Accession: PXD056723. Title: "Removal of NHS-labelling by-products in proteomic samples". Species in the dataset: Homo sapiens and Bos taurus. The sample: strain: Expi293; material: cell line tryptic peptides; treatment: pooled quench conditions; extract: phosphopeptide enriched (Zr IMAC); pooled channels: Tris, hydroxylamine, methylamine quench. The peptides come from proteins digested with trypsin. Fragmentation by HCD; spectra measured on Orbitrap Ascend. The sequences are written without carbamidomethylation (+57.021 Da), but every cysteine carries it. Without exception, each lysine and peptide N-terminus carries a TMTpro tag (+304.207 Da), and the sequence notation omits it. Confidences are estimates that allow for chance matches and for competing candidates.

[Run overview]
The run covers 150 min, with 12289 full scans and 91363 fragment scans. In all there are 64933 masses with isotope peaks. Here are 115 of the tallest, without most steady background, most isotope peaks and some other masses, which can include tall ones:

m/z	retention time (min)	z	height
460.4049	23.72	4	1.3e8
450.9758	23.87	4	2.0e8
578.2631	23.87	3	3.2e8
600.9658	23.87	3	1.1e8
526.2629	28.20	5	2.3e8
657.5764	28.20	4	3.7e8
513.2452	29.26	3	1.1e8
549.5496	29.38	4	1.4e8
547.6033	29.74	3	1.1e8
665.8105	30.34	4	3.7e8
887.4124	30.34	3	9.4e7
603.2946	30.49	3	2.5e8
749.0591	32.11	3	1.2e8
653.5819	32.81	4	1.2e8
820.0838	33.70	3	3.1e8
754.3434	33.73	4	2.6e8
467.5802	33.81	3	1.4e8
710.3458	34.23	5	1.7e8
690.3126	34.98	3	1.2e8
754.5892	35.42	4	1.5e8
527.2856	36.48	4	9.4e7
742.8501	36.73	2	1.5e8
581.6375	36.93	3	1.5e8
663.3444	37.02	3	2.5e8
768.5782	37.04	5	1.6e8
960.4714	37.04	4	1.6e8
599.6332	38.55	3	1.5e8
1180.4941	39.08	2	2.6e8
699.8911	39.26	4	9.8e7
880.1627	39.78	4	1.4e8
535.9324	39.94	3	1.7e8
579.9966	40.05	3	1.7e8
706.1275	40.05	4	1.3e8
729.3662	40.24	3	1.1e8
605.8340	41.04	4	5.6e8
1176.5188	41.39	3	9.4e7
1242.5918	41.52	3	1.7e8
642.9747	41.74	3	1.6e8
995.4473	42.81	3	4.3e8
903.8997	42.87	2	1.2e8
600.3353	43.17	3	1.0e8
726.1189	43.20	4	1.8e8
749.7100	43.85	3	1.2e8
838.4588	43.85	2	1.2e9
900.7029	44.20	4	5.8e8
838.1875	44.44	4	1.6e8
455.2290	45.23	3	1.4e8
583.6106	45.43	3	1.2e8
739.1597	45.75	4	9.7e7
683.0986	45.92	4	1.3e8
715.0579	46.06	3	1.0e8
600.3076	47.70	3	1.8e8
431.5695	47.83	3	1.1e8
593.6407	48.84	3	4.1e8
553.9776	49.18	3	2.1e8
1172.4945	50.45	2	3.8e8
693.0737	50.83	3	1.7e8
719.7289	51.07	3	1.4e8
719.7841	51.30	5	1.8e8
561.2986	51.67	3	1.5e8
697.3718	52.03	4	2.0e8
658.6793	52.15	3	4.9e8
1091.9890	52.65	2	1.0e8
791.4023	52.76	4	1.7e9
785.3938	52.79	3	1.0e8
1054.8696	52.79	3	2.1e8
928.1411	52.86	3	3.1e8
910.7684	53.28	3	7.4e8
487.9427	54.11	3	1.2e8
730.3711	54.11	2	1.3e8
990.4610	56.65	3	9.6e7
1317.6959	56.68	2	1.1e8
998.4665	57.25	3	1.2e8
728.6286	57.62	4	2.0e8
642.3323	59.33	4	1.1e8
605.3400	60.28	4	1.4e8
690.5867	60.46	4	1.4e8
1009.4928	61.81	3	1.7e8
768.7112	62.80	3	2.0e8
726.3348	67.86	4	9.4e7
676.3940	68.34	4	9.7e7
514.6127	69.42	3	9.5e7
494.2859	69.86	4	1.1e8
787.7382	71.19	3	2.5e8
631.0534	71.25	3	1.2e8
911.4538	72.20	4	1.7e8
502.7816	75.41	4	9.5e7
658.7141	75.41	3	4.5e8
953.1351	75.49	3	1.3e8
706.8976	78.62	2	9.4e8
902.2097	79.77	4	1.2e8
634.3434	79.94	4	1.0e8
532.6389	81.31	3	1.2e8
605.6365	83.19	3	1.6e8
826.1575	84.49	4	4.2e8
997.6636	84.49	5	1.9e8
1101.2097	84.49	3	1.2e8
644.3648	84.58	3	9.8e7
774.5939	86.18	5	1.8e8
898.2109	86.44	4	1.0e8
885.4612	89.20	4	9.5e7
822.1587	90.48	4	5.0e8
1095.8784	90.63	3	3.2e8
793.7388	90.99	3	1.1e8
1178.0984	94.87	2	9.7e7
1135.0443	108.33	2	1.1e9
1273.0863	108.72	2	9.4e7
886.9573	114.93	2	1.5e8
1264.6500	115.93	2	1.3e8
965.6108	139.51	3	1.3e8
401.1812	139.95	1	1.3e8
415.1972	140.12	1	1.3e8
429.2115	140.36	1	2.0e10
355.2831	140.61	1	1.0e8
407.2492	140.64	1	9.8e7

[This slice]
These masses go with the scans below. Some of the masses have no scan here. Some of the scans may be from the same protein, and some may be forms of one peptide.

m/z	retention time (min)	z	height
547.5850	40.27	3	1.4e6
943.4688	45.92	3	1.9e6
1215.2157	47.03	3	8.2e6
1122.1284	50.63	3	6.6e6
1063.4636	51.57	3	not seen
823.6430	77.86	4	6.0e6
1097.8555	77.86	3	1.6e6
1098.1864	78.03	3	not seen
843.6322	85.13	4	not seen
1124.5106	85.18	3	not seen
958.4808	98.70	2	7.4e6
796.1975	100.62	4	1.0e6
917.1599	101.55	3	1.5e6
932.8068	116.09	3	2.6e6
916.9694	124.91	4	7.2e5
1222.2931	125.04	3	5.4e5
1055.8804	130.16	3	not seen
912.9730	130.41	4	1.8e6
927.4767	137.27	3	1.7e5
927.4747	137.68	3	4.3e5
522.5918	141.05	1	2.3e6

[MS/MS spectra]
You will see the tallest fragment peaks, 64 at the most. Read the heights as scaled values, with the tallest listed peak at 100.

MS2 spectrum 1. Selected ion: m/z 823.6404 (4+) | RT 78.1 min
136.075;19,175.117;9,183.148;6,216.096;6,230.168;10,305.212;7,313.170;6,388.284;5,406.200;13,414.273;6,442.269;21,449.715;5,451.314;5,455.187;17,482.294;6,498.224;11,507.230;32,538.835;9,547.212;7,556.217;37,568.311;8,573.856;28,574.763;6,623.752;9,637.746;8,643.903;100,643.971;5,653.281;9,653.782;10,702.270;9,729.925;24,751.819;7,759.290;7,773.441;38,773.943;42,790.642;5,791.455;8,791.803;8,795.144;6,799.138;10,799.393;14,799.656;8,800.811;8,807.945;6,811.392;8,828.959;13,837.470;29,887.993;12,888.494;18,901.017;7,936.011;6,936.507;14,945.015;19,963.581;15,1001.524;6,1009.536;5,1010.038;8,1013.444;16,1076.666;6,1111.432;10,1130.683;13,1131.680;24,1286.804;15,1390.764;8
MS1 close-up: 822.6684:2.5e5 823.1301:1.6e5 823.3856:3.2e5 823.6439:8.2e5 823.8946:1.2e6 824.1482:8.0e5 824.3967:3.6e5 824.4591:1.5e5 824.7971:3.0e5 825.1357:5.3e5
Proposed sequence: HGS(ph)GADSDYENTQSGDPLLGLEGKR
Estimated confidence: confident, 99%
Close rivals: none in contention
Fragment assignments: 136.075 [imm. Y], 175.117 [y1], 216.096 [int. NT], 305.212 [whole tag], 313.170 [b4-H3PO4^2], 406.200 [b6-H3PO4^2], 414.273 [a1], 442.269 [b1], 449.715 [b7-H3PO4^2], 455.187 [b6^2], 482.294 [y6^2], 507.230 [b8-H3PO4^2], 538.835 [y7^2], 547.212 [b8-H2O^2], 556.217 [b8^2], 568.311 [b3-H3PO4], 637.746 [b9^2], 643.903 [y9^2], 653.281 [b10-H3PO4^2], 653.782 [b10-H3PO4^2 13C], 702.270 [b10^2], 729.925 [y11^2], 759.290 [b11^2], 773.441 [y12^2], 773.943 [y12^2 13C], 800.811 [b12-H2O^2], 811.392 [b6-H3PO4], 828.959 [y13-NH3^2], 837.470 [y13^2], 887.993 [y14^2], 888.494 [y14^2 13C], 936.011 [y15-H2O^2], 936.507 [y15-NH3^2], 945.015 [y15^2], 963.581 [y6], 1009.536 [y16^2], 1010.038 [y16^2 13C], 1013.444 [b8-H3PO4], 1076.666 [y7], 1111.432 [b8], 1286.804 [y9]

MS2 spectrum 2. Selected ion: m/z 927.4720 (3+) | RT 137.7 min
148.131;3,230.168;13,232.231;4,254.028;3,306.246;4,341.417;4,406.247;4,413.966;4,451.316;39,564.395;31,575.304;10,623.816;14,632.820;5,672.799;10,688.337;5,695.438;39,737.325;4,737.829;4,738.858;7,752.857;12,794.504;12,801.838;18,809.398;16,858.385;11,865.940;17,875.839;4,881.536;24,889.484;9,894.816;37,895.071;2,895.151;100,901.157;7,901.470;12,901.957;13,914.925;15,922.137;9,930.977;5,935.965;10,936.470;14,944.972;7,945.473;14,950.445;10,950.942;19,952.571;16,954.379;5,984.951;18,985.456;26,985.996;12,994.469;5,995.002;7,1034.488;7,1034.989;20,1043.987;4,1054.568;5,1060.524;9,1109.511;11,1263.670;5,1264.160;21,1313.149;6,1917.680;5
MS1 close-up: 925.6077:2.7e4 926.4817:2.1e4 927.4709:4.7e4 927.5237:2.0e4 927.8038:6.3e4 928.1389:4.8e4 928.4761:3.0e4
Proposed sequence: SNS(ph)GRELTDEEILASVMIK
Estimated confidence: tentative, 45%
Close rivals: S(ph)NSGRELTDEEILASVMIK (tentative, 40%); SNSGRELT(ph)DEEILASVMIK (doubtful, 10%)
Same sequence; the site is what is uncertain.
Fragment assignments (best match): 451.316 [y1], 564.395 [y2], 575.304 [b3-H3PO4], 623.816 [b9-H3PO4^2], 672.799 [b9^2], 688.337 [b10-H3PO4^2], 695.438 [y3], 737.325 [b10^2], 737.829 [b10^2 13C], 752.857 [b11-H3PO4^2], 794.504 [y4], 801.838 [b11^2], 809.398 [b12-H3PO4^2], 858.385 [b12^2], 865.940 [b13-H3PO4^2], 881.536 [y5], 894.816 [parent-H3PO4^3], 895.151 [parent-H3PO4^3 13C], 914.925 [b13^2], 944.972 [b15-H3PO4^2], 945.473 [b15-H3PO4^2 13C], 950.445 [b14^2], 950.942 [b14^2 13C], 952.571 [y6], 984.951 [b15-H2O^2], 985.456 [b15-NH3^2], 1034.488 [b16-H2O^2], 1034.989 [b16-NH3^2], 1054.568 [y16^2]

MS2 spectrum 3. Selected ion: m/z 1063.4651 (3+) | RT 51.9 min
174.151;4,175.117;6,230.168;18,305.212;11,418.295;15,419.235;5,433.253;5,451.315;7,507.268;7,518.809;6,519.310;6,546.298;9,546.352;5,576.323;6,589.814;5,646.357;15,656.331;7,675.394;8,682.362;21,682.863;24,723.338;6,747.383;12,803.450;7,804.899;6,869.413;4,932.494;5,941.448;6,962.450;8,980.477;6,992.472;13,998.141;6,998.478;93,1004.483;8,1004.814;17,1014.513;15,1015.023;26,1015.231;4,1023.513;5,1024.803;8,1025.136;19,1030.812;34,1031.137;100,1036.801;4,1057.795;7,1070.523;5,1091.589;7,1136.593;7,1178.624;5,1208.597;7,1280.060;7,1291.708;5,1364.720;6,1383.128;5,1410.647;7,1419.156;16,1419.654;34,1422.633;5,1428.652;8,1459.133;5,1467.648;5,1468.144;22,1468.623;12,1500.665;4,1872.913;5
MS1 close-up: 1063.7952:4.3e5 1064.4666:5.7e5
Proposed sequence: SDTDT(ph)GVCSGTDEDPDDKNAPFR at M+1
Estimated confidence: tentative, 40%
Close rivals: SDTDTGVCS(ph)GTDEDPDDKNAPFR at M+1 (doubtful, 30%); SDTDTGVCSGT(ph)DEDPDDKNAPFR at M+1 (doubtful, 10%)
Same sequence; the site is what is uncertain.
Fragment assignments (best match): 175.117 [y1], 305.212 [whole tag], 419.235 [y3], 507.268 [b2], 518.809 [y6^2], 519.310 [y6^2 13C], 576.323 [y7^2], 682.362 [y9^2], 682.863 [y9^2 13C], 723.338 [b4]

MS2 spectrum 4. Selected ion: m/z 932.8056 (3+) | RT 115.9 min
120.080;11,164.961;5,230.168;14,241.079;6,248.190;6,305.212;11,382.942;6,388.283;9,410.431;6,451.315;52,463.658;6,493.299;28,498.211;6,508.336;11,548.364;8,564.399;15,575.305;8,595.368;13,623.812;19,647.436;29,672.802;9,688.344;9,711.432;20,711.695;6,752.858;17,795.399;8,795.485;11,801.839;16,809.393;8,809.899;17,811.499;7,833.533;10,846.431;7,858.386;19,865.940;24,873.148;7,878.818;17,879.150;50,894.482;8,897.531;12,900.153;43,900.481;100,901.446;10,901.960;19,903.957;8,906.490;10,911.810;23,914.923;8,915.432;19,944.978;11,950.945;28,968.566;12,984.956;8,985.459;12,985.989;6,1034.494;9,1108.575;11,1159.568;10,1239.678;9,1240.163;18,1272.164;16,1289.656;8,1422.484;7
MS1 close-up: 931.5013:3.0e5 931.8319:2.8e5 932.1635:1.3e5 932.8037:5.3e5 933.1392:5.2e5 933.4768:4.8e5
Proposed sequence: S(ph)NSGRELTDEEILASVM(ox)IK
Estimated confidence: tentative, 45%
Close rivals: SNS(ph)GRELTDEEILASVM(ox)IK (tentative, 40%); SNSGRELT(ph)DEEILASVM(ox)IK (doubtful, 15%)
Same sequence; the site is what is uncertain.
Fragment assignments (best match): 305.212 [whole tag], 451.315 [y1], 564.399 [y2], 575.305 [b3-H3PO4], 623.812 [b9-H3PO4^2], 647.436 [y3-CH4SO], 672.802 [b9^2], 711.432 [y3], 752.858 [b11-H3PO4^2], 801.839 [b11^2], 809.393 [b12-H3PO4^2], 833.533 [y5-CH4SO], 858.386 [b12^2], 865.940 [b13-H3PO4^2], 897.531 [y5], 900.153 [parent-H3PO4^3], 900.481 [parent-H3PO4^3 13C], 914.923 [b13^2], 944.978 [b15-H3PO4^2], 968.566 [y6], 984.956 [b15-H2O^2], 985.459 [b15-H2O^2 13C], 1034.494 [b16-H2O^2]

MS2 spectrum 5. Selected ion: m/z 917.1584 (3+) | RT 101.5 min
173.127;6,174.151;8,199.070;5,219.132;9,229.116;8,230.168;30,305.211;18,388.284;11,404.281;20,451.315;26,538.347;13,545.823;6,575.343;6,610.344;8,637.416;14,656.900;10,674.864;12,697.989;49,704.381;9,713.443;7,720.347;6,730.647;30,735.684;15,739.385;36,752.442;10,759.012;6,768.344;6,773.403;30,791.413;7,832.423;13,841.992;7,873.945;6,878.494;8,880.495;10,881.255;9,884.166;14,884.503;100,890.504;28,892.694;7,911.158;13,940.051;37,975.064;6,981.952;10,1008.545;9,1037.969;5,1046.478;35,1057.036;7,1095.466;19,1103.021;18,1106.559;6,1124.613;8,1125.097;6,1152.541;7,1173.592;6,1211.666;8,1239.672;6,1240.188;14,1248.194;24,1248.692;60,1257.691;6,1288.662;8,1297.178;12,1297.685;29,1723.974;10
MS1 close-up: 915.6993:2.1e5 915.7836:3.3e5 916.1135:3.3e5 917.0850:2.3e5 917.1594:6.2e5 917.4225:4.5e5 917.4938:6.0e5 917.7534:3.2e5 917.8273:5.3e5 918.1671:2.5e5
Proposed sequence: VGNES(ph)PVQELKQDVSK
Estimated confidence: confident, 99%
Close rivals: none in contention
Fragment assignments: 305.211 [whole tag], 404.281 [b1], 451.315 [y1], 538.347 [y2], 575.343 [b3], 637.416 [y3], 656.900 [y6^2], 704.381 [b4], 713.443 [y7^2], 752.442 [y4], 773.403 [b5-H3PO4], 841.992 [y9^2], 880.495 [y5], 884.503 [parent-H3PO4^3], 911.158 [parent-H2O^3], 940.051 [y11^2], 1057.036 [b13^2], 1106.559 [b14^2], 1124.613 [y15-H3PO4^2], 1173.592 [y15^2]

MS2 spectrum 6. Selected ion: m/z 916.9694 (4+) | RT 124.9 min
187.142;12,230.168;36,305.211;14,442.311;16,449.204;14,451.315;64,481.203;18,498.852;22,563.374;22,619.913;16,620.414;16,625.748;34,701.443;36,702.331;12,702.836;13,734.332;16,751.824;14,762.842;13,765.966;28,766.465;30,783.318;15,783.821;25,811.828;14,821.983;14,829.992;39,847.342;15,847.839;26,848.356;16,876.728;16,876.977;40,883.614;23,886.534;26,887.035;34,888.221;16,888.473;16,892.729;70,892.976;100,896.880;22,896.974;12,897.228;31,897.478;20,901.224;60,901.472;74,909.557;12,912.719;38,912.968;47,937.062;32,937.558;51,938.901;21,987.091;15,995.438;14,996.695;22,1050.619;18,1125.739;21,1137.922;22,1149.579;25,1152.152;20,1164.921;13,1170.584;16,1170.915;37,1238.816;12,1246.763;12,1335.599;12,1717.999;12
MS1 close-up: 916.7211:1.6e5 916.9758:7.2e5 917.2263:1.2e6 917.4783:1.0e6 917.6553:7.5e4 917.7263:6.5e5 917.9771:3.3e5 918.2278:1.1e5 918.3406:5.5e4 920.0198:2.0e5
Proposed sequence: ARS(ph)M(ox)DSSDLSDGAVTLQEYLELKK
Estimated confidence: leaning, 70%
Close rivals: ARSM(ox)DS(ph)SDLSDGAVTLQEYLELKK (doubtful, 15%); ARSM(ox)DSS(ph)DLSDGAVTLQEYLELKK (doubtful, 10%)
Same sequence; the site is what is uncertain.
Fragment assignments (best match): 305.211 [whole tag], 442.311 [y2^2], 451.315 [y1], 481.203 [b5^2], 498.852 [y3^2], 563.374 [y4^2], 619.913 [y5^2], 620.414 [y5^2 13C], 625.748 [b8^2], 701.443 [y6^2], 734.332 [b11-H3PO4^2], 762.842 [b12-H3PO4^2], 765.966 [y7^2], 766.465 [y7^2 13C], 783.318 [b11^2], 783.821 [b11^2 13C], 811.828 [b12^2], 829.992 [y8^2], 847.342 [b13^2], 847.839 [b13^2 13C], 883.614 [y2], 886.534 [y9^2], 887.035 [y9^2 13C], 896.880 [b14^2], 912.719 [parent-NH3^4], 912.968 [parent-NH3^4 13C], 937.062 [y10^2], 937.558 [y10^2 13C], 938.901 [b15-NH3^2], 995.438 [b16-NH3^2], 996.695 [y3], 1050.619 [y13^2], 1125.739 [y4], 1238.816 [y5]

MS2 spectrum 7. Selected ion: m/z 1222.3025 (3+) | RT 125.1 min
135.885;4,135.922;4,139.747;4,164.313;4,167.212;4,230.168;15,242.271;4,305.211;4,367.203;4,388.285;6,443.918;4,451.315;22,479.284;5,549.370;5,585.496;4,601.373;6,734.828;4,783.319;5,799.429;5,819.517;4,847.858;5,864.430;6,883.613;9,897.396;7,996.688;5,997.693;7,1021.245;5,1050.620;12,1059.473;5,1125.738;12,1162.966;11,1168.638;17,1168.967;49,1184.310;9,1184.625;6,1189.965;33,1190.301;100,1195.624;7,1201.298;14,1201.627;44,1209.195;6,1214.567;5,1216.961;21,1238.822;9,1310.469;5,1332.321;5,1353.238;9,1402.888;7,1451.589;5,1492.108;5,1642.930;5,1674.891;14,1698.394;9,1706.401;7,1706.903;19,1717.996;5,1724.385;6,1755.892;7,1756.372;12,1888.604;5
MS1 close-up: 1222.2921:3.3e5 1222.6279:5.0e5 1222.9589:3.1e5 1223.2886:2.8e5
Proposed sequence: ARS(ph)M(ox)DSSDLSDGAVTLQEYLELKK
Estimated confidence: tentative, 40%
Close rivals: ARSM(ox)DSS(ph)DLSDGAVTLQEYLELKK (doubtful, 20%); ARSM(ox)DS(ph)SDLSDGAVTLQEYLELKK (doubtful, 20%); ARSM(ox)DSSDLS(ph)DGAVTLQEYLELKK (doubtful, 10%)
Same sequence; the site is what is uncertain.
Fragment assignments (best match): 305.211 [whole tag], 451.315 [y1], 601.373 [b3-H3PO4], 783.319 [b11^2], 883.613 [y2], 996.688 [y3], 1050.620 [y13^2], 1125.738 [y4], 1238.822 [y5]

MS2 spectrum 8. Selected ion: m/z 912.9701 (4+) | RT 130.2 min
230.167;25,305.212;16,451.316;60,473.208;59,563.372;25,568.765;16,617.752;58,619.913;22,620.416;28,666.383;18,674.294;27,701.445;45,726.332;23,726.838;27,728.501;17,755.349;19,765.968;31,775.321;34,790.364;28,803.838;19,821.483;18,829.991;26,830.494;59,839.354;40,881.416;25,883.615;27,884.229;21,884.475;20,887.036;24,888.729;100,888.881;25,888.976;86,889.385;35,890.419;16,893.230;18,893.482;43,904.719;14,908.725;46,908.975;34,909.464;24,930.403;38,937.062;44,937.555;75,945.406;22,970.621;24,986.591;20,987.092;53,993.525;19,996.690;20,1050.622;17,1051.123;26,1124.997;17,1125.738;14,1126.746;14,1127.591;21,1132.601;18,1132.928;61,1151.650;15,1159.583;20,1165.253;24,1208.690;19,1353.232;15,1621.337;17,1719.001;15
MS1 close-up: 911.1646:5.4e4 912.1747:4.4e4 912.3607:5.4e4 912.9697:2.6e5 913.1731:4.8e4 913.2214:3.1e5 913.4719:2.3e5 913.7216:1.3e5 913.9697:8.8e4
Proposed sequence: ARS(ph)MDSSDLSDGAVTLQEYLELKK
Estimated confidence: fairly confident, 95%
Close rivals: none in contention
Fragment assignments: 305.212 [whole tag], 451.316 [y1], 473.208 [b5^2], 563.372 [y4^2], 568.765 [b8-H3PO4^2], 617.752 [b8^2], 619.913 [y5^2], 620.416 [y5^2 13C], 674.294 [b9^2], 701.445 [y6^2], 726.332 [b11-H3PO4^2], 726.838 [b11-H3PO4^2 13C], 765.968 [y7^2], 775.321 [b11^2], 790.364 [b13-H3PO4^2], 803.838 [b12^2], 821.483 [y8-NH3^2], 829.991 [y8^2], 839.354 [b13^2], 883.615 [y2], 888.881 [b14^2], 889.385 [b14^2 13C], 890.419 [b15-H3PO4^2], 908.725 [parent-NH3^4], 908.975 [parent-NH3^4 13C], 930.403 [b15-H2O^2], 937.062 [y10^2], 945.406 [b5], 986.591 [y11^2], 996.690 [y3], 1050.622 [y13^2], 1051.123 [y13^2 13C], 1125.738 [y4], 1126.746 [y4 13C], 1151.650 [y15^2]

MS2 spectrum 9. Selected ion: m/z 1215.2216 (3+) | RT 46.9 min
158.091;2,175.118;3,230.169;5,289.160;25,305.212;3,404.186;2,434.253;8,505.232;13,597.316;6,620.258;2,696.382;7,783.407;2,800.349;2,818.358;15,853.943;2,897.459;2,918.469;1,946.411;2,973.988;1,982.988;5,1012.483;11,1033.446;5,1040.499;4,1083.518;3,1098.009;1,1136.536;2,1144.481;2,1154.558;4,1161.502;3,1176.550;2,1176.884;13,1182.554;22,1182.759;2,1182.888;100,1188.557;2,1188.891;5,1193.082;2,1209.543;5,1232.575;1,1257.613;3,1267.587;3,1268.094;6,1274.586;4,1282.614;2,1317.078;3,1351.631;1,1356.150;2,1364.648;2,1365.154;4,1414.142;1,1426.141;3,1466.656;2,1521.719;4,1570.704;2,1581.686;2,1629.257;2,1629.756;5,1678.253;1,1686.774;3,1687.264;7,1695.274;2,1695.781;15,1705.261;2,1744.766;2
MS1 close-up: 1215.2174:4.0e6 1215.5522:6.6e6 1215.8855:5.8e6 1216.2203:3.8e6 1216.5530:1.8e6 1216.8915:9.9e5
Proposed sequence: EYVSNDAAQS(ph)DDEEKLQSQPTDTDGGR
Estimated confidence: confident, 99%
Close rivals: none in contention
Fragment assignments: 158.091 [y1-NH3], 175.118 [y1], 289.160 [y3], 305.212 [whole tag], 404.186 [y4], 434.253 [b1], 505.232 [y5], 597.316 [b2], 620.258 [y6], 696.382 [b3], 783.407 [b4], 800.349 [y8-H2O], 818.358 [y8], 853.943 [y13^2], 897.459 [b5], 918.469 [y14^2], 946.411 [y9], 973.988 [y15-H2O^2], 982.988 [y15^2], 1012.483 [b6], 1033.446 [y10], 1040.499 [y16^2], 1083.518 [b7], 1098.009 [y17^2], 1136.536 [b8-H2O], 1144.481 [y11-NH3], 1154.558 [b8], 1161.502 [y11], 1182.554 [parent-H3PO4^3], 1193.082 [b16-H3PO4^2], 1209.543 [parent-NH3^3], 1267.587 [y21-H3PO4^2], 1268.094 [y21-H3PO4^2 13C], 1274.586 [y12], 1282.614 [b9], 1351.631 [b10-H3PO4], 1364.648 [b19-H3PO4^2], 1365.154 [b19-H3PO4^2 13C], 1466.656 [b11-H3PO4], 1581.686 [b12-H3PO4], 1629.257 [b24-H3PO4^2], 1629.756 [b24-H3PO4^2 13C], 1678.253 [b24^2]

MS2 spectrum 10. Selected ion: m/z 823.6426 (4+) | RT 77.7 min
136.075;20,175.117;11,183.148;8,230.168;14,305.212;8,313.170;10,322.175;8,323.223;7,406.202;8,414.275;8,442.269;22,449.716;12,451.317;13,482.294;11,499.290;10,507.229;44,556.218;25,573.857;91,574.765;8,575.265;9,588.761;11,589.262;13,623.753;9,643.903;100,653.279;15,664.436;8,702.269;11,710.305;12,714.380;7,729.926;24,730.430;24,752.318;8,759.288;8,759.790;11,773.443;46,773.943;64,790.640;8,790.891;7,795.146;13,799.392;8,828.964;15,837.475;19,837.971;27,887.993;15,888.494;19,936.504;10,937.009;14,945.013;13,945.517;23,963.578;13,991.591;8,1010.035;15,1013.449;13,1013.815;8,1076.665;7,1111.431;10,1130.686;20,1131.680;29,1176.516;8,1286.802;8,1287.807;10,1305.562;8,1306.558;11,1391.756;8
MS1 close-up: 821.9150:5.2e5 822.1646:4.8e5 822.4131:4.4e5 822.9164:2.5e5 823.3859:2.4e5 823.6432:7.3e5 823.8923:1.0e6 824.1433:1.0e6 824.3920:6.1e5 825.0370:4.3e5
Same precursor as scan 1 and at about the same time. The peaks in common include that scan's y7, y9, y9^2, y11^2, y12^2, y13^2, y14^2 and y15^2.
Proposed sequence: HGS(ph)GADSDYENTQSGDPLLGLEGKR
Estimated confidence: leaning, 75%
Close rivals: HGSGADS(ph)DYENTQSGDPLLGLEGKR (doubtful, 25%)
Same sequence; the site is what is uncertain.
Fragment assignments (best match): 136.075 [imm. Y], 175.117 [y1], 305.212 [whole tag], 313.170 [b4-H3PO4^2], 406.202 [b6-H3PO4^2], 414.275 [a1], 442.269 [b1], 449.716 [b7-H3PO4^2], 482.294 [y6^2], 499.290 [b2], 507.229 [b8-H3PO4^2], 556.218 [b8^2], 588.761 [b9-H3PO4^2], 589.262 [b9-H3PO4^2 13C], 643.903 [y9^2], 653.279 [b10-H3PO4^2], 664.436 [y3], 702.269 [b10^2], 710.305 [b11-H3PO4^2], 729.926 [y11^2], 730.430 [y11^2 13C], 759.288 [b11^2], 759.790 [b11^2 13C], 773.443 [y12^2], 773.943 [y12^2 13C], 828.964 [y13-NH3^2], 837.475 [y13^2], 837.971 [y13^2 13C], 887.993 [y14^2], 888.494 [y14^2 13C], 936.504 [y15-NH3^2], 937.009 [y15-NH3^2 13C], 945.013 [y15^2], 945.517 [y15^2 13C], 963.578 [y6], 1013.449 [b8-H3PO4], 1076.665 [y7], 1111.431 [b8], 1176.516 [b9-H3PO4], 1286.802 [y9], 1287.807 [y9 13C], 1305.562 [b10-H3PO4], 1306.558 [b10-H3PO4 13C]

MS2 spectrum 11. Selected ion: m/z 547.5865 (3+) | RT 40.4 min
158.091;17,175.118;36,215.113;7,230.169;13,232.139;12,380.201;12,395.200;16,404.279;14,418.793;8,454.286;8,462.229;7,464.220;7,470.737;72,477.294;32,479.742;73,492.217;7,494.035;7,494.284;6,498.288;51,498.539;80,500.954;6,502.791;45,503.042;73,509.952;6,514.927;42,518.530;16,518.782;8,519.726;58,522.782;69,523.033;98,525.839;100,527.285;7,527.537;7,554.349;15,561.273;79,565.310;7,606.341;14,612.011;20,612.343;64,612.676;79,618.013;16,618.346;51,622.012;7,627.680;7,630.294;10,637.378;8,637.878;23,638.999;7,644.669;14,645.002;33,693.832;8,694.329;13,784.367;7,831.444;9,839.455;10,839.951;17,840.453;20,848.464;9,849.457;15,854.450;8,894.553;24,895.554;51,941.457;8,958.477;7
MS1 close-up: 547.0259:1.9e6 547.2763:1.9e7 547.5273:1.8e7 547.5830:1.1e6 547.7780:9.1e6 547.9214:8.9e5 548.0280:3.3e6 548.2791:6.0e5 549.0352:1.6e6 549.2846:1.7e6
Proposed sequence: S(ph)TGATRS(ph)NRAR
Estimated confidence: tentative, 40%
Close rivals: S(ph)T(ph)GATRSNRAR (doubtful, 25%); S(ph)TGAT(ph)RSNRAR (doubtful, 10%); ST(ph)GATRS(ph)NRAR (doubtful, 10%)
Same sequence; the site is what is uncertain.
Fragment assignments (best match): 158.091 [y1-NH3], 175.118 [y1], 470.737 [b6-H2O^2], 479.742 [b6^2], 498.288 [y4-H2O], 514.927 [parent-H3PO4^3], 630.294 [b3], 784.367 [b5-H2O], 941.457 [b6-NH3], 958.477 [b6]

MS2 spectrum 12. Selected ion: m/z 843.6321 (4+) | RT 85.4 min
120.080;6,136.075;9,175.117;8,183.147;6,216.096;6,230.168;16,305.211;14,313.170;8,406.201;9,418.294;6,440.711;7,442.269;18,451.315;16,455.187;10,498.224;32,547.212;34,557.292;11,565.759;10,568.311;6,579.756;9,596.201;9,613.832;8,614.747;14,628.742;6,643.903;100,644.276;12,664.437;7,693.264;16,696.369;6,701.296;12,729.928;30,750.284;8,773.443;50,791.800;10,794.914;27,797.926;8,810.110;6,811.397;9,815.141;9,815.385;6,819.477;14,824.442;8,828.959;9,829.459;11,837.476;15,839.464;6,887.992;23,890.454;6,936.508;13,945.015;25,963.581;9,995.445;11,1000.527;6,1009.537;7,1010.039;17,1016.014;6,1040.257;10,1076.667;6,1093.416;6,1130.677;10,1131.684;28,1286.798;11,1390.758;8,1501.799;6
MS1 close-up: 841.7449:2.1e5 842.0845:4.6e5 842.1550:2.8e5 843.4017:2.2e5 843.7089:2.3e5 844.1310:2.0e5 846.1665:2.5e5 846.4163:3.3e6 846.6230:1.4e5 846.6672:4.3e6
Compared with scan 1, the neutral mass is about 79.97 Da heavier. The peaks in common include that scan's y9, y9^2, y11^2, y12^2, y13^2, y14^2, y15^2 and y16^2. Shifted by that mass, divided by the ion's charge: scan 1's b8^2 to 596.201.
Proposed sequence: HGS(ph)GADS(ph)DYENTQSGDPLLGLEGKR
Estimated confidence: confident, 99%
Close rivals: none in contention
Fragment assignments: 136.075 [imm. Y], 175.117 [y1], 216.096 [int. NT], 305.211 [whole tag], 313.170 [b4-H3PO4^2], 406.201 [b6-H3PO4^2], 442.269 [b1], 455.187 [b6^2], 547.212 [b8-H3PO4^2], 568.311 [b3-H3PO4], 596.201 [b8^2], 628.742 [b9-H3PO4^2], 643.903 [y9^2], 664.437 [y3], 693.264 [b10-H3PO4^2], 696.369 [b5-H3PO4], 729.928 [y11^2], 750.284 [b11-H3PO4^2], 773.443 [y12^2], 811.397 [b6-H3PO4], 828.959 [y13-NH3^2], 829.459 [y13-NH3^2 13C], 837.476 [y13^2], 887.992 [y14^2], 936.508 [y15-NH3^2], 945.015 [y15^2], 963.581 [y6], 1000.527 [y16-H2O^2], 1009.537 [y16^2], 1076.667 [y7], 1093.416 [b8-H3PO4], 1286.798 [y9]

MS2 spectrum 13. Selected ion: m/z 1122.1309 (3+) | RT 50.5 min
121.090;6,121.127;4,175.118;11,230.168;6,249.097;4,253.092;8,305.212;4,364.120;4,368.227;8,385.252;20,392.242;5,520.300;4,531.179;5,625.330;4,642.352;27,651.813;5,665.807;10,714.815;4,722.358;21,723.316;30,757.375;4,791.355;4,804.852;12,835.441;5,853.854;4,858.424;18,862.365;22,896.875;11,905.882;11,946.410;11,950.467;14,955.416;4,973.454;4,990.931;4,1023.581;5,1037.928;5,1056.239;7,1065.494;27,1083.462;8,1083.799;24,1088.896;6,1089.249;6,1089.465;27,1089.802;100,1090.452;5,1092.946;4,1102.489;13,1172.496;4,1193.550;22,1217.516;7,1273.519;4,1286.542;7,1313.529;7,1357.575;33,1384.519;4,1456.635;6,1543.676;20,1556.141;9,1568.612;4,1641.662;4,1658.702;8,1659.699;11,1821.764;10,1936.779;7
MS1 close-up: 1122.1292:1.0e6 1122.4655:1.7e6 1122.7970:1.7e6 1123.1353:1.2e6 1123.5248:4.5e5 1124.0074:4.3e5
Proposed sequence: SQSDLDDQHDYDSVAS(ph)DEDTDQEPLR
Estimated confidence: confident, 99%
Close rivals: none in contention
Fragment assignments: 175.118 [y1], 253.092 [int. HD], 305.212 [whole tag], 368.227 [y3-NH3], 385.252 [y3], 392.242 [b1], 520.300 [b2], 531.179 [int. HDYD], 625.330 [y5-NH3], 642.352 [y5], 665.807 [b9^2], 722.358 [b4], 723.316 [b10^2], 757.375 [y6], 804.852 [b11^2], 835.441 [b5], 853.854 [b12-NH3^2], 858.424 [y7], 862.365 [b12^2], 896.875 [b13-H2O^2], 905.882 [b13^2], 946.410 [b14-H2O^2], 950.467 [b6], 955.416 [b14^2], 973.454 [y8], 990.931 [b15^2], 1065.494 [b7], 1089.465 [parent-H3PO4^3], 1089.802 [parent-H3PO4^3 13C], 1102.489 [y9], 1193.550 [b8], 1217.516 [y10], 1286.542 [y11-H3PO4], 1357.575 [y12-H3PO4], 1384.519 [y11], 1456.635 [y13-H3PO4], 1543.676 [y14-H3PO4], 1641.662 [y14], 1658.702 [y15-H3PO4], 1659.699 [y15-H3PO4 13C], 1821.764 [y16-H3PO4], 1936.779 [y17-H3PO4]

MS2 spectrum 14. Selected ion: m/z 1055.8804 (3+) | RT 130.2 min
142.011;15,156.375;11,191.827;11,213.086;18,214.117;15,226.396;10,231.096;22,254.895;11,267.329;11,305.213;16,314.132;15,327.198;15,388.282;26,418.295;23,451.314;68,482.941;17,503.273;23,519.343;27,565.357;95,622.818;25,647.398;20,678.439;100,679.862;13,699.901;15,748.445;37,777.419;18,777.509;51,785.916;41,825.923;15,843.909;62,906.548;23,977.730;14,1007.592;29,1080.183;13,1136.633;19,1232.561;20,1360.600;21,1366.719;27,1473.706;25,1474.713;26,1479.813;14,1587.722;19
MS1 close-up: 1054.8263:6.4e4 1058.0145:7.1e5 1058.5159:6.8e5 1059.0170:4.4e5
Proposed sequence: LTQTSS(ph)TEQLNVLETETEVLNK
Estimated confidence: tentative, 55%
Close rivals: LTQTS(ph)STEQLNVLETETEVLNK (doubtful, 35%); LTQTSST(ph)EQLNVLETETEVLNK (doubtful, 10%)
Same sequence; the site is what is uncertain.
Fragment assignments (best match): 213.086 [int. TE-H2O], 214.117 [int. NV], 231.096 [int. TE], 305.213 [whole tag], 327.198 [int. LNV], 418.295 [b1], 451.314 [y1], 519.343 [b2], 565.357 [y2], 647.398 [b3], 678.439 [y3], 748.445 [b4], 777.509 [y4], 906.548 [y5], 1007.592 [y6], 1136.633 [y7], 1232.561 [b8], 1360.600 [b9], 1366.719 [y9], 1473.706 [b10], 1474.713 [b10 13C], 1479.813 [y10]

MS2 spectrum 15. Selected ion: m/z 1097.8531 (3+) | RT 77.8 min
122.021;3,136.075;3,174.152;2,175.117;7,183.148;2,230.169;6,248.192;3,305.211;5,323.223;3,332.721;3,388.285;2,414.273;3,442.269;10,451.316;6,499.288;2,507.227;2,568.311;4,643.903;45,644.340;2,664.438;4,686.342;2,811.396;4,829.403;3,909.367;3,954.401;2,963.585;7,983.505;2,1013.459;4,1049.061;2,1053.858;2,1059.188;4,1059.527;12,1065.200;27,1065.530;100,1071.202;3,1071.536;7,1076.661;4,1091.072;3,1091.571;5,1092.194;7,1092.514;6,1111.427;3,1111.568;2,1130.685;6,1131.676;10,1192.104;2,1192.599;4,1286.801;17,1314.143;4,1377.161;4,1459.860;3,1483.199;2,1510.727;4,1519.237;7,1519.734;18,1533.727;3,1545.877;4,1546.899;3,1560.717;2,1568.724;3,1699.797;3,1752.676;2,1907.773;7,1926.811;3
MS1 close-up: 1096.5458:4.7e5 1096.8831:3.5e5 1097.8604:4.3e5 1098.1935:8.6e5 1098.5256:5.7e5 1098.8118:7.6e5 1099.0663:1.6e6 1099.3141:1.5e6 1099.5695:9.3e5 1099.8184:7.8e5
The same neutral mass as scan 1, at another charge and at about the same time. Shared peaks include that scan's b1, b8, y1, y6, y7, y9 and y9^2.
Proposed sequence: HGS(ph)GADSDYENTQSGDPLLGLEGKR
Estimated confidence: leaning, 80%
Close rivals: HGSGADS(ph)DYENTQSGDPLLGLEGKR (doubtful, 5%)
Same sequence; the site is what is uncertain.
Fragment assignments (best match): 136.075 [imm. Y], 175.117 [y1], 305.211 [whole tag], 332.721 [y3^2], 414.273 [a1], 442.269 [b1], 499.288 [b2], 507.227 [b8-H3PO4^2], 568.311 [b3-H3PO4], 643.903 [y9^2], 664.438 [y3], 811.396 [b6-H3PO4], 909.367 [b6], 954.401 [b16-H3PO4^2], 963.585 [y6], 1013.459 [b8-H3PO4], 1065.200 [parent-H3PO4^3], 1076.661 [y7], 1091.072 [y17^2], 1091.571 [y17^2 13C], 1111.427 [b8], 1192.104 [y19^2], 1192.599 [y19^2 13C], 1286.801 [y9], 1545.877 [y12], 1907.773 [b16-H3PO4]

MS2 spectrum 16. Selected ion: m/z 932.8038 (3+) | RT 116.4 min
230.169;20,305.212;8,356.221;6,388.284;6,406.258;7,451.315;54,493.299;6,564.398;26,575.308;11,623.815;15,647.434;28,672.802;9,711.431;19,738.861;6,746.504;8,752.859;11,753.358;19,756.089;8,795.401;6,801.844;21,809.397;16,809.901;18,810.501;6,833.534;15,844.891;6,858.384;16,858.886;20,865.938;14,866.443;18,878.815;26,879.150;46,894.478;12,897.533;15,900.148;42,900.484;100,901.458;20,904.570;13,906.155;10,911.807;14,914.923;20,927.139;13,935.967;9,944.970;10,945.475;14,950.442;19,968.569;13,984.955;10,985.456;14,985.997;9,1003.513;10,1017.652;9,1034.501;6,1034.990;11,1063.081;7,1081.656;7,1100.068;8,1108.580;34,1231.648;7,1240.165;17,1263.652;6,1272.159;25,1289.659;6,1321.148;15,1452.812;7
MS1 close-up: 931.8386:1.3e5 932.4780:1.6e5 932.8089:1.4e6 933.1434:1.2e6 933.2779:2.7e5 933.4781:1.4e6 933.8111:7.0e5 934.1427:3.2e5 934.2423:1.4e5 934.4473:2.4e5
Proposed sequence: S(ph)NSGRELTDEEILASVM(ox)IK
Estimated confidence: tentative, 50%
Close rivals: SNS(ph)GRELTDEEILASVM(ox)IK (doubtful, 35%); SNSGRELT(ph)DEEILASVM(ox)IK (doubtful, 10%)
Same sequence; the site is what is uncertain.
Fragment assignments (best match): 305.212 [whole tag], 356.221 [y3^2], 451.315 [y1], 564.398 [y2], 575.308 [b3-H3PO4], 623.815 [b9-H3PO4^2], 647.434 [y3-CH4SO], 672.802 [b9^2], 711.431 [y3], 746.504 [y4-CH4SO], 752.859 [b11-H3PO4^2], 753.358 [b11-H3PO4^2 13C], 801.844 [b11^2], 809.397 [b12-H3PO4^2], 809.901 [b12-H3PO4^2 13C], 810.501 [y4], 833.534 [y5-CH4SO], 858.384 [b12^2], 858.886 [b12^2 13C], 865.938 [b13-H3PO4^2], 866.443 [b13-H3PO4^2 13C], 897.533 [y5], 900.148 [parent-H3PO4^3], 900.484 [parent-H3PO4^3 13C], 901.458 [b14-H3PO4^2], 904.570 [y6-CH4SO], 914.923 [b13^2], 927.139 [parent-NH3^3], 944.970 [b15-H3PO4^2], 945.475 [b15-H3PO4^2 13C], 950.442 [b14^2], 968.569 [y6], 984.955 [b15-H2O^2], 985.456 [b15-NH3^2], 1017.652 [y7-CH4SO], 1034.501 [b16-H2O^2], 1034.990 [b16-NH3^2], 1081.656 [y7], 1452.812 [y10]

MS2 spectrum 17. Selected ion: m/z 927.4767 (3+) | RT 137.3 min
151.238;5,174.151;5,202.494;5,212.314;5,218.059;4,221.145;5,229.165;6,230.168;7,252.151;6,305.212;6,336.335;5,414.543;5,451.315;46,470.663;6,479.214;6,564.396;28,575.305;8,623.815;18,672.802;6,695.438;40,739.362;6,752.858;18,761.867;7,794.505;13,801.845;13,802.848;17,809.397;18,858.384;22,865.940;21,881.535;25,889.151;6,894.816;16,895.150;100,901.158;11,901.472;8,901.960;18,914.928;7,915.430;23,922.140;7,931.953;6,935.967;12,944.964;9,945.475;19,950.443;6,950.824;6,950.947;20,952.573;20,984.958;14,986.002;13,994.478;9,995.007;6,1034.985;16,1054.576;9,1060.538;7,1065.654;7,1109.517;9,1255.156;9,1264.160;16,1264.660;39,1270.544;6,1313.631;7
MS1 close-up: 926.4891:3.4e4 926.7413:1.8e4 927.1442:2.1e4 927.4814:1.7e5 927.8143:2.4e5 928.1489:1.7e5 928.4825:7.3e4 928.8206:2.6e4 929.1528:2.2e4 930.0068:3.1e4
Proposed sequence: SNS(ph)GRELTDEEILASVMIK
Estimated confidence: tentative, 45%
Close rivals: S(ph)NSGRELTDEEILASVMIK (tentative, 45%); SNSGRELT(ph)DEEILASVMIK (doubtful, 10%)
Same sequence; the site is what is uncertain.
Fragment assignments (best match): 305.212 [whole tag], 451.315 [y1], 564.396 [y2], 575.305 [b3-H3PO4], 623.815 [b9-H3PO4^2], 672.802 [b9^2], 695.438 [y3], 752.858 [b11-H3PO4^2], 794.505 [y4], 801.845 [b11^2], 809.397 [b12-H3PO4^2], 858.384 [b12^2], 865.940 [b13-H3PO4^2], 881.535 [y5], 894.816 [parent-H3PO4^3], 914.928 [b13^2], 944.964 [b15-H3PO4^2], 950.443 [b14^2], 952.573 [y6], 984.958 [b15-H2O^2], 1034.985 [b16-NH3^2], 1054.576 [y16^2], 1065.654 [y7]

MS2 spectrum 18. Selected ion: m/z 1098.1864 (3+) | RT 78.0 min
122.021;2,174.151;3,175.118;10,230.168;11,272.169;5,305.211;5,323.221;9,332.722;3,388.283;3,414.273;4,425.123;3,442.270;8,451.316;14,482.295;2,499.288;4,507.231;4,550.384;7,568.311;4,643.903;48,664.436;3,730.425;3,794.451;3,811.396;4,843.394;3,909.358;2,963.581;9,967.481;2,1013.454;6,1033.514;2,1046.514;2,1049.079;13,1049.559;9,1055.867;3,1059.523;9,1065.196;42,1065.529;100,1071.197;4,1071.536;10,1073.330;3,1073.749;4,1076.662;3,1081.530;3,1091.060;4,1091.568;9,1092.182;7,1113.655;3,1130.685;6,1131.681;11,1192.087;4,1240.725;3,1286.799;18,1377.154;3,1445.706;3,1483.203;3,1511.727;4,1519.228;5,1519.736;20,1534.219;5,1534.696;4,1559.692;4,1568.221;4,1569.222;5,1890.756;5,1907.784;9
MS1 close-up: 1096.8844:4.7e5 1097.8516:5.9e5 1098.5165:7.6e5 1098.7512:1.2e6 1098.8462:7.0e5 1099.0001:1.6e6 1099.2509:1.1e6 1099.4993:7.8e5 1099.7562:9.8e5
Proposed sequence: HGS(ph)GADSDYENTQSGDPLLGLEGKR at M+1
Estimated confidence: fairly confident, 85%
Close rivals: none in contention
Fragment assignments: 175.118 [y1], 305.211 [whole tag], 332.722 [y3^2], 414.273 [a1], 442.270 [b1], 482.295 [y6^2], 499.288 [b2], 507.231 [b8-H3PO4^2], 568.311 [b3-H3PO4], 643.903 [y9^2], 664.436 [y3], 811.396 [b6-H3PO4], 963.581 [y6], 1013.454 [b8-H3PO4], 1065.196 [parent-H3PO4^3], 1065.529 [parent-H3PO4^3 13C], 1076.662 [y7], 1091.060 [y17^2], 1091.568 [y17^2 13C], 1092.182 [parent-NH3^3], 1192.087 [y19^2], 1286.799 [y9], 1907.784 [b16-H3PO4]

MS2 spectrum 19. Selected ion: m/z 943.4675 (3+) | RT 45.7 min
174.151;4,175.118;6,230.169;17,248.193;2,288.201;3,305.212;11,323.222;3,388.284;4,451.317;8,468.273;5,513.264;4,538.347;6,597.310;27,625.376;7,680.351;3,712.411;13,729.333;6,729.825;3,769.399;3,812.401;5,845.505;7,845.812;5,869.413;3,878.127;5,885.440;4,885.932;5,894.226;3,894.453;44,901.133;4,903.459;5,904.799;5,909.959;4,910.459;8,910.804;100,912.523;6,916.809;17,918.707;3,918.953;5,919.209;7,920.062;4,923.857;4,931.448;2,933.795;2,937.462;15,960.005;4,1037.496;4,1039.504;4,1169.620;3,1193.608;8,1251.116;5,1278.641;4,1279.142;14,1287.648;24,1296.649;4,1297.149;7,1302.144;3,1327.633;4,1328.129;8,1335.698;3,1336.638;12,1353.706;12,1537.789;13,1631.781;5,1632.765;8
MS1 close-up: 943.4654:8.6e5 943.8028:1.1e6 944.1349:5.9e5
Proposed sequence: YNTEGRVS(ph)PSPSQESLSSSK
Estimated confidence: confident, 99%
Close rivals: none in contention
Fragment assignments: 305.212 [whole tag], 451.317 [y1], 468.273 [b1], 513.264 [b6^2], 538.347 [y2], 597.310 [b8-H3PO4^2], 625.376 [y3], 712.411 [y4], 729.333 [b10-H2O^2], 729.825 [b10-NH3^2], 769.399 [y12^2], 812.401 [b4], 910.804 [parent-H3PO4^3], 912.523 [y6], 937.462 [parent-H2O^3], 960.005 [y16-H3PO4^2], 1169.620 [y8], 1193.608 [b8-H3PO4], 1335.698 [y10-H2O], 1353.706 [y10], 1537.789 [y12]

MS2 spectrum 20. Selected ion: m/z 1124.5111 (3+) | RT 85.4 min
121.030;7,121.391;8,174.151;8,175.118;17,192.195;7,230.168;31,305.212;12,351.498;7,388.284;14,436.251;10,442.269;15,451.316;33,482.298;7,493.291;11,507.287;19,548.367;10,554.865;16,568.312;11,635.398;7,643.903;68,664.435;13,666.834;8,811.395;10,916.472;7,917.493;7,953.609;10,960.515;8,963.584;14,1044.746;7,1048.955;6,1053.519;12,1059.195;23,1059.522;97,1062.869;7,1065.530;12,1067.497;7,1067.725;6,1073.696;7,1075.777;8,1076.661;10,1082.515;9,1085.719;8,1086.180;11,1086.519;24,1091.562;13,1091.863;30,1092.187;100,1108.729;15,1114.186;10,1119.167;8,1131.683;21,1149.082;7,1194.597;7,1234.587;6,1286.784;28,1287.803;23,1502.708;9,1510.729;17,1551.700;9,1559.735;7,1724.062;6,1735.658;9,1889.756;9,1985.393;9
Proposed sequence: HGS(ph)GADS(ph)DYENTQSGDPLLGLEGKR
Estimated confidence: doubtful, 35%
Close rivals: HGS(ph)GADSDY(ph)ENTQSGDPLLGLEGKR (doubtful, 25%); HGS(ph)GADSDYENTQS(ph)GDPLLGLEGKR (doubtful, 10%); HGSGADS(ph)DY(ph)ENTQSGDPLLGLEGKR (doubtful, 5%)
Same sequence; the site is what is uncertain.
Fragment assignments (best match): 175.118 [y1], 305.212 [whole tag], 442.269 [b1], 482.298 [y6^2], 568.312 [b3-H3PO4], 635.398 [y9-NH3^2], 643.903 [y9^2], 664.435 [y3], 811.395 [b6-H3PO4], 963.584 [y6], 1076.661 [y7], 1091.863 [parent-H3PO4^3], 1286.784 [y9]

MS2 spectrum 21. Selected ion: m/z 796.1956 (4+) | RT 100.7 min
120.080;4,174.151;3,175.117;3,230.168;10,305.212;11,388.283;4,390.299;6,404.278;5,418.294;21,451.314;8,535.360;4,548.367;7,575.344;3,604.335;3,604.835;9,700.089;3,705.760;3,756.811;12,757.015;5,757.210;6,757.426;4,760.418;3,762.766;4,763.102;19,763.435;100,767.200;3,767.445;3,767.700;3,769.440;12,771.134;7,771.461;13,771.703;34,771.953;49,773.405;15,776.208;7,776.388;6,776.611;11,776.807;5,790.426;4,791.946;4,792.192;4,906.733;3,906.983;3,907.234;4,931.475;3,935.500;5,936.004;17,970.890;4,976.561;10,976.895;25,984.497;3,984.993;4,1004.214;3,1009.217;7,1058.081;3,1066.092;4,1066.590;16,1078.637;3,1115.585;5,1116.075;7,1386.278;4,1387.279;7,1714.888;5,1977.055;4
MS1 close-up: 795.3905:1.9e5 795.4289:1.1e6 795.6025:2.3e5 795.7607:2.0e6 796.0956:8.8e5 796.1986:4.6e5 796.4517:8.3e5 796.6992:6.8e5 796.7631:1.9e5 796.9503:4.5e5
Relative to scan 5, this peptide measures about 432.30 Da heavier. Shared peaks include scan 5's b1, b3 and y1.
Proposed sequence: VGNES(ph)PVQELKQDVSKK
Estimated confidence: fairly confident, 90%
Close rivals: none in contention
Fragment assignments: 305.212 [whole tag], 404.278 [b1], 451.314 [y1], 535.360 [y4^2], 575.344 [b3], 705.760 [y10^3], 771.134 [y12^3], 771.703 [parent-H3PO4^4], 771.953 [parent-H3PO4^4 13C], 773.405 [b5-H3PO4], 791.946 [parent-NH3^4], 792.192 [parent-NH3^4 13C], 935.500 [b11^2]

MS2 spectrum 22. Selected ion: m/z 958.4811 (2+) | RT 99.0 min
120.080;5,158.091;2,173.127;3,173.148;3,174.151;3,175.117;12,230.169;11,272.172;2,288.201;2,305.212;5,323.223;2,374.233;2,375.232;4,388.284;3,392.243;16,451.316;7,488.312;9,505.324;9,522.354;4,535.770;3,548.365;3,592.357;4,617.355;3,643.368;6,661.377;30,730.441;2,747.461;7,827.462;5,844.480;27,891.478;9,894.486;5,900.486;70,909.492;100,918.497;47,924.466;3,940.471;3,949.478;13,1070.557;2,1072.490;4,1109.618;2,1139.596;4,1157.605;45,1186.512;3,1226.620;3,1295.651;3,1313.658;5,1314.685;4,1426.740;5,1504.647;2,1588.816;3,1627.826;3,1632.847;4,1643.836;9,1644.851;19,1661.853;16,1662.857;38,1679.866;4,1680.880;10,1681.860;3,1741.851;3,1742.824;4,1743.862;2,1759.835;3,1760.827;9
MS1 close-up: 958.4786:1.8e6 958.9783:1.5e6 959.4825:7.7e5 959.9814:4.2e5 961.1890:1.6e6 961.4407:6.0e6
Proposed sequence: SLSS(ph)PTDNLELSLR
Estimated confidence: confident, 99%
Close rivals: none in contention
Fragment assignments: 158.091 [y1-NH3], 175.117 [y1], 288.201 [y2], 305.212 [whole tag], 375.232 [y3], 392.243 [b1], 488.312 [y4], 505.324 [b2], 592.357 [b3], 617.355 [y5], 661.377 [b4-H3PO4], 730.441 [y6], 827.462 [y7-NH3], 844.480 [y7], 909.492 [parent-H3PO4^2], 949.478 [parent-H2O^2], 1072.490 [b7], 1139.596 [y10-H2O], 1157.605 [y10], 1186.512 [b8], 1226.620 [y11-H3PO4], 1313.658 [y12-H3PO4], 1426.740 [y13-H3PO4], 1741.851 [b13]

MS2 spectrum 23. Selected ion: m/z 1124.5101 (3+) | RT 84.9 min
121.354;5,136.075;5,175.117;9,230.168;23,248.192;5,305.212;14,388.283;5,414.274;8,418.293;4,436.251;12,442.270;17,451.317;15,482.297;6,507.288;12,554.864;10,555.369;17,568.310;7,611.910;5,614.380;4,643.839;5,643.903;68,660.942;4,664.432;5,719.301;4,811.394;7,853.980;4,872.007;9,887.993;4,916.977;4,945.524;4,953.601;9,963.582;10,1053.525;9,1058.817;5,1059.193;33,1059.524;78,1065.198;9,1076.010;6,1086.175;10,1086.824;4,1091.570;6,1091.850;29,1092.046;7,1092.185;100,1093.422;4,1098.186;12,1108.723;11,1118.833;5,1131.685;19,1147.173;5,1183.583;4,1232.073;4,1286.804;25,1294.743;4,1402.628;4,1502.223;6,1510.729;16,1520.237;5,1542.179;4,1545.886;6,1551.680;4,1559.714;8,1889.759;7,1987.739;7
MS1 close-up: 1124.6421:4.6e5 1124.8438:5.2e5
Same neutral mass as scan 12, at another charge and at about the same time. Recurring here: scan 12's b1, y1, y3, y6, y9, y9^2 and y14^2.
Proposed sequence: HGS(ph)GADS(ph)DYENTQSGDPLLGLEGKR
Estimated confidence: tentative, 55%
Close rivals: HGS(ph)GADSDY(ph)ENTQSGDPLLGLEGKR (doubtful, 30%)
Same sequence; the site is what is uncertain.
Fragment assignments (best match): 136.075 [imm. Y], 175.117 [y1], 305.212 [whole tag], 414.274 [a1], 442.270 [b1], 482.297 [y6^2], 568.310 [b3-H3PO4], 643.903 [y9^2], 664.432 [y3], 811.394 [b6-H3PO4], 887.993 [y14^2], 963.582 [y6], 1091.850 [parent-H3PO4^3], 1092.185 [parent-H3PO4^3 13C], 1093.422 [b8-H3PO4], 1118.833 [parent-NH3^3], 1232.073 [y19^2], 1286.804 [y9], 1545.886 [y12], 1987.739 [b16-H3PO4]

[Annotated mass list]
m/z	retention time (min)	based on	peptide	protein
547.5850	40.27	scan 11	S(ph)TGATRS(ph)NRAR (site uncertain)	GIT1
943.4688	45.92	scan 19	YNTEGRVS(ph)PSPSQESLSSSK	WDR44
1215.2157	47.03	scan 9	EYVSNDAAQS(ph)DDEEKLQSQPTDTDGGR	WDR44
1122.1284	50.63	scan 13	SQSDLDDQHDYDSVAS(ph)DEDTDQEPLR	GIT1
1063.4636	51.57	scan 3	SDTDT(ph)GVCSGTDEDPDDKNAPFR at M+1 (site uncertain)	WDR44
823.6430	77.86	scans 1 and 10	HGS(ph)GADSDYENTQSGDPLLGLEGKR	GIT1
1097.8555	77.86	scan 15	HGS(ph)GADSDYENTQSGDPLLGLEGKR (site uncertain)	GIT1
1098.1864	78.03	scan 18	HGS(ph)GADSDYENTQSGDPLLGLEGKR at M+1	GIT1
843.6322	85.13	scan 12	HGS(ph)GADS(ph)DYENTQSGDPLLGLEGKR	GIT1
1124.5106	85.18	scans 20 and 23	HGS(ph)GADS(ph)DYENTQSGDPLLGLEGKR (site uncertain)	GIT1
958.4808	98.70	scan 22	SLSS(ph)PTDNLELSLR	GIT1
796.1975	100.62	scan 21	VGNES(ph)PVQELKQDVSKK	WDR44
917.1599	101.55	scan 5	VGNES(ph)PVQELKQDVSK	WDR44
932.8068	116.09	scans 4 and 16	S(ph)NSGRELTDEEILASVM(ox)IK (site uncertain)	WDR44
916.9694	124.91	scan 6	ARS(ph)M(ox)DSSDLSDGAVTLQEYLELKK (site uncertain)	GIT1
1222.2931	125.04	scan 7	ARS(ph)M(ox)DSSDLSDGAVTLQEYLELKK (site uncertain)	GIT1
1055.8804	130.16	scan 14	LTQTSS(ph)TEQLNVLETETEVLNK (site uncertain)	WDR44
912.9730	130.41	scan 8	ARS(ph)MDSSDLSDGAVTLQEYLELKK	GIT1
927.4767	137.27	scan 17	SNS(ph)GRELTDEEILASVMIK (site uncertain)	WDR44
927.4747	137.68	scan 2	SNS(ph)GRELTDEEILASVMIK (site uncertain)	WDR44
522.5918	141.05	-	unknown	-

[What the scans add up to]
- Scans 1, 6, 7, 8, 10, 11, 12, 13, 15, 18, 22 and 23: 5 peptides of ARF GTPase-activating protein GIT1 (GIT1, Q9Y2X7). These scans cover residues 359-431 and 590-614 of its 761 residues. Scan 20 may belong here too.
- Scans 2, 3, 4, 5, 9, 14, 16, 17, 19 and 21: 7 peptides of WD repeat-containing protein 44 (WDR44, Q5JSH3). These scans cover residues 46-62, 157-178, 342-360, 394-420 and 554-596 of its 913 residues.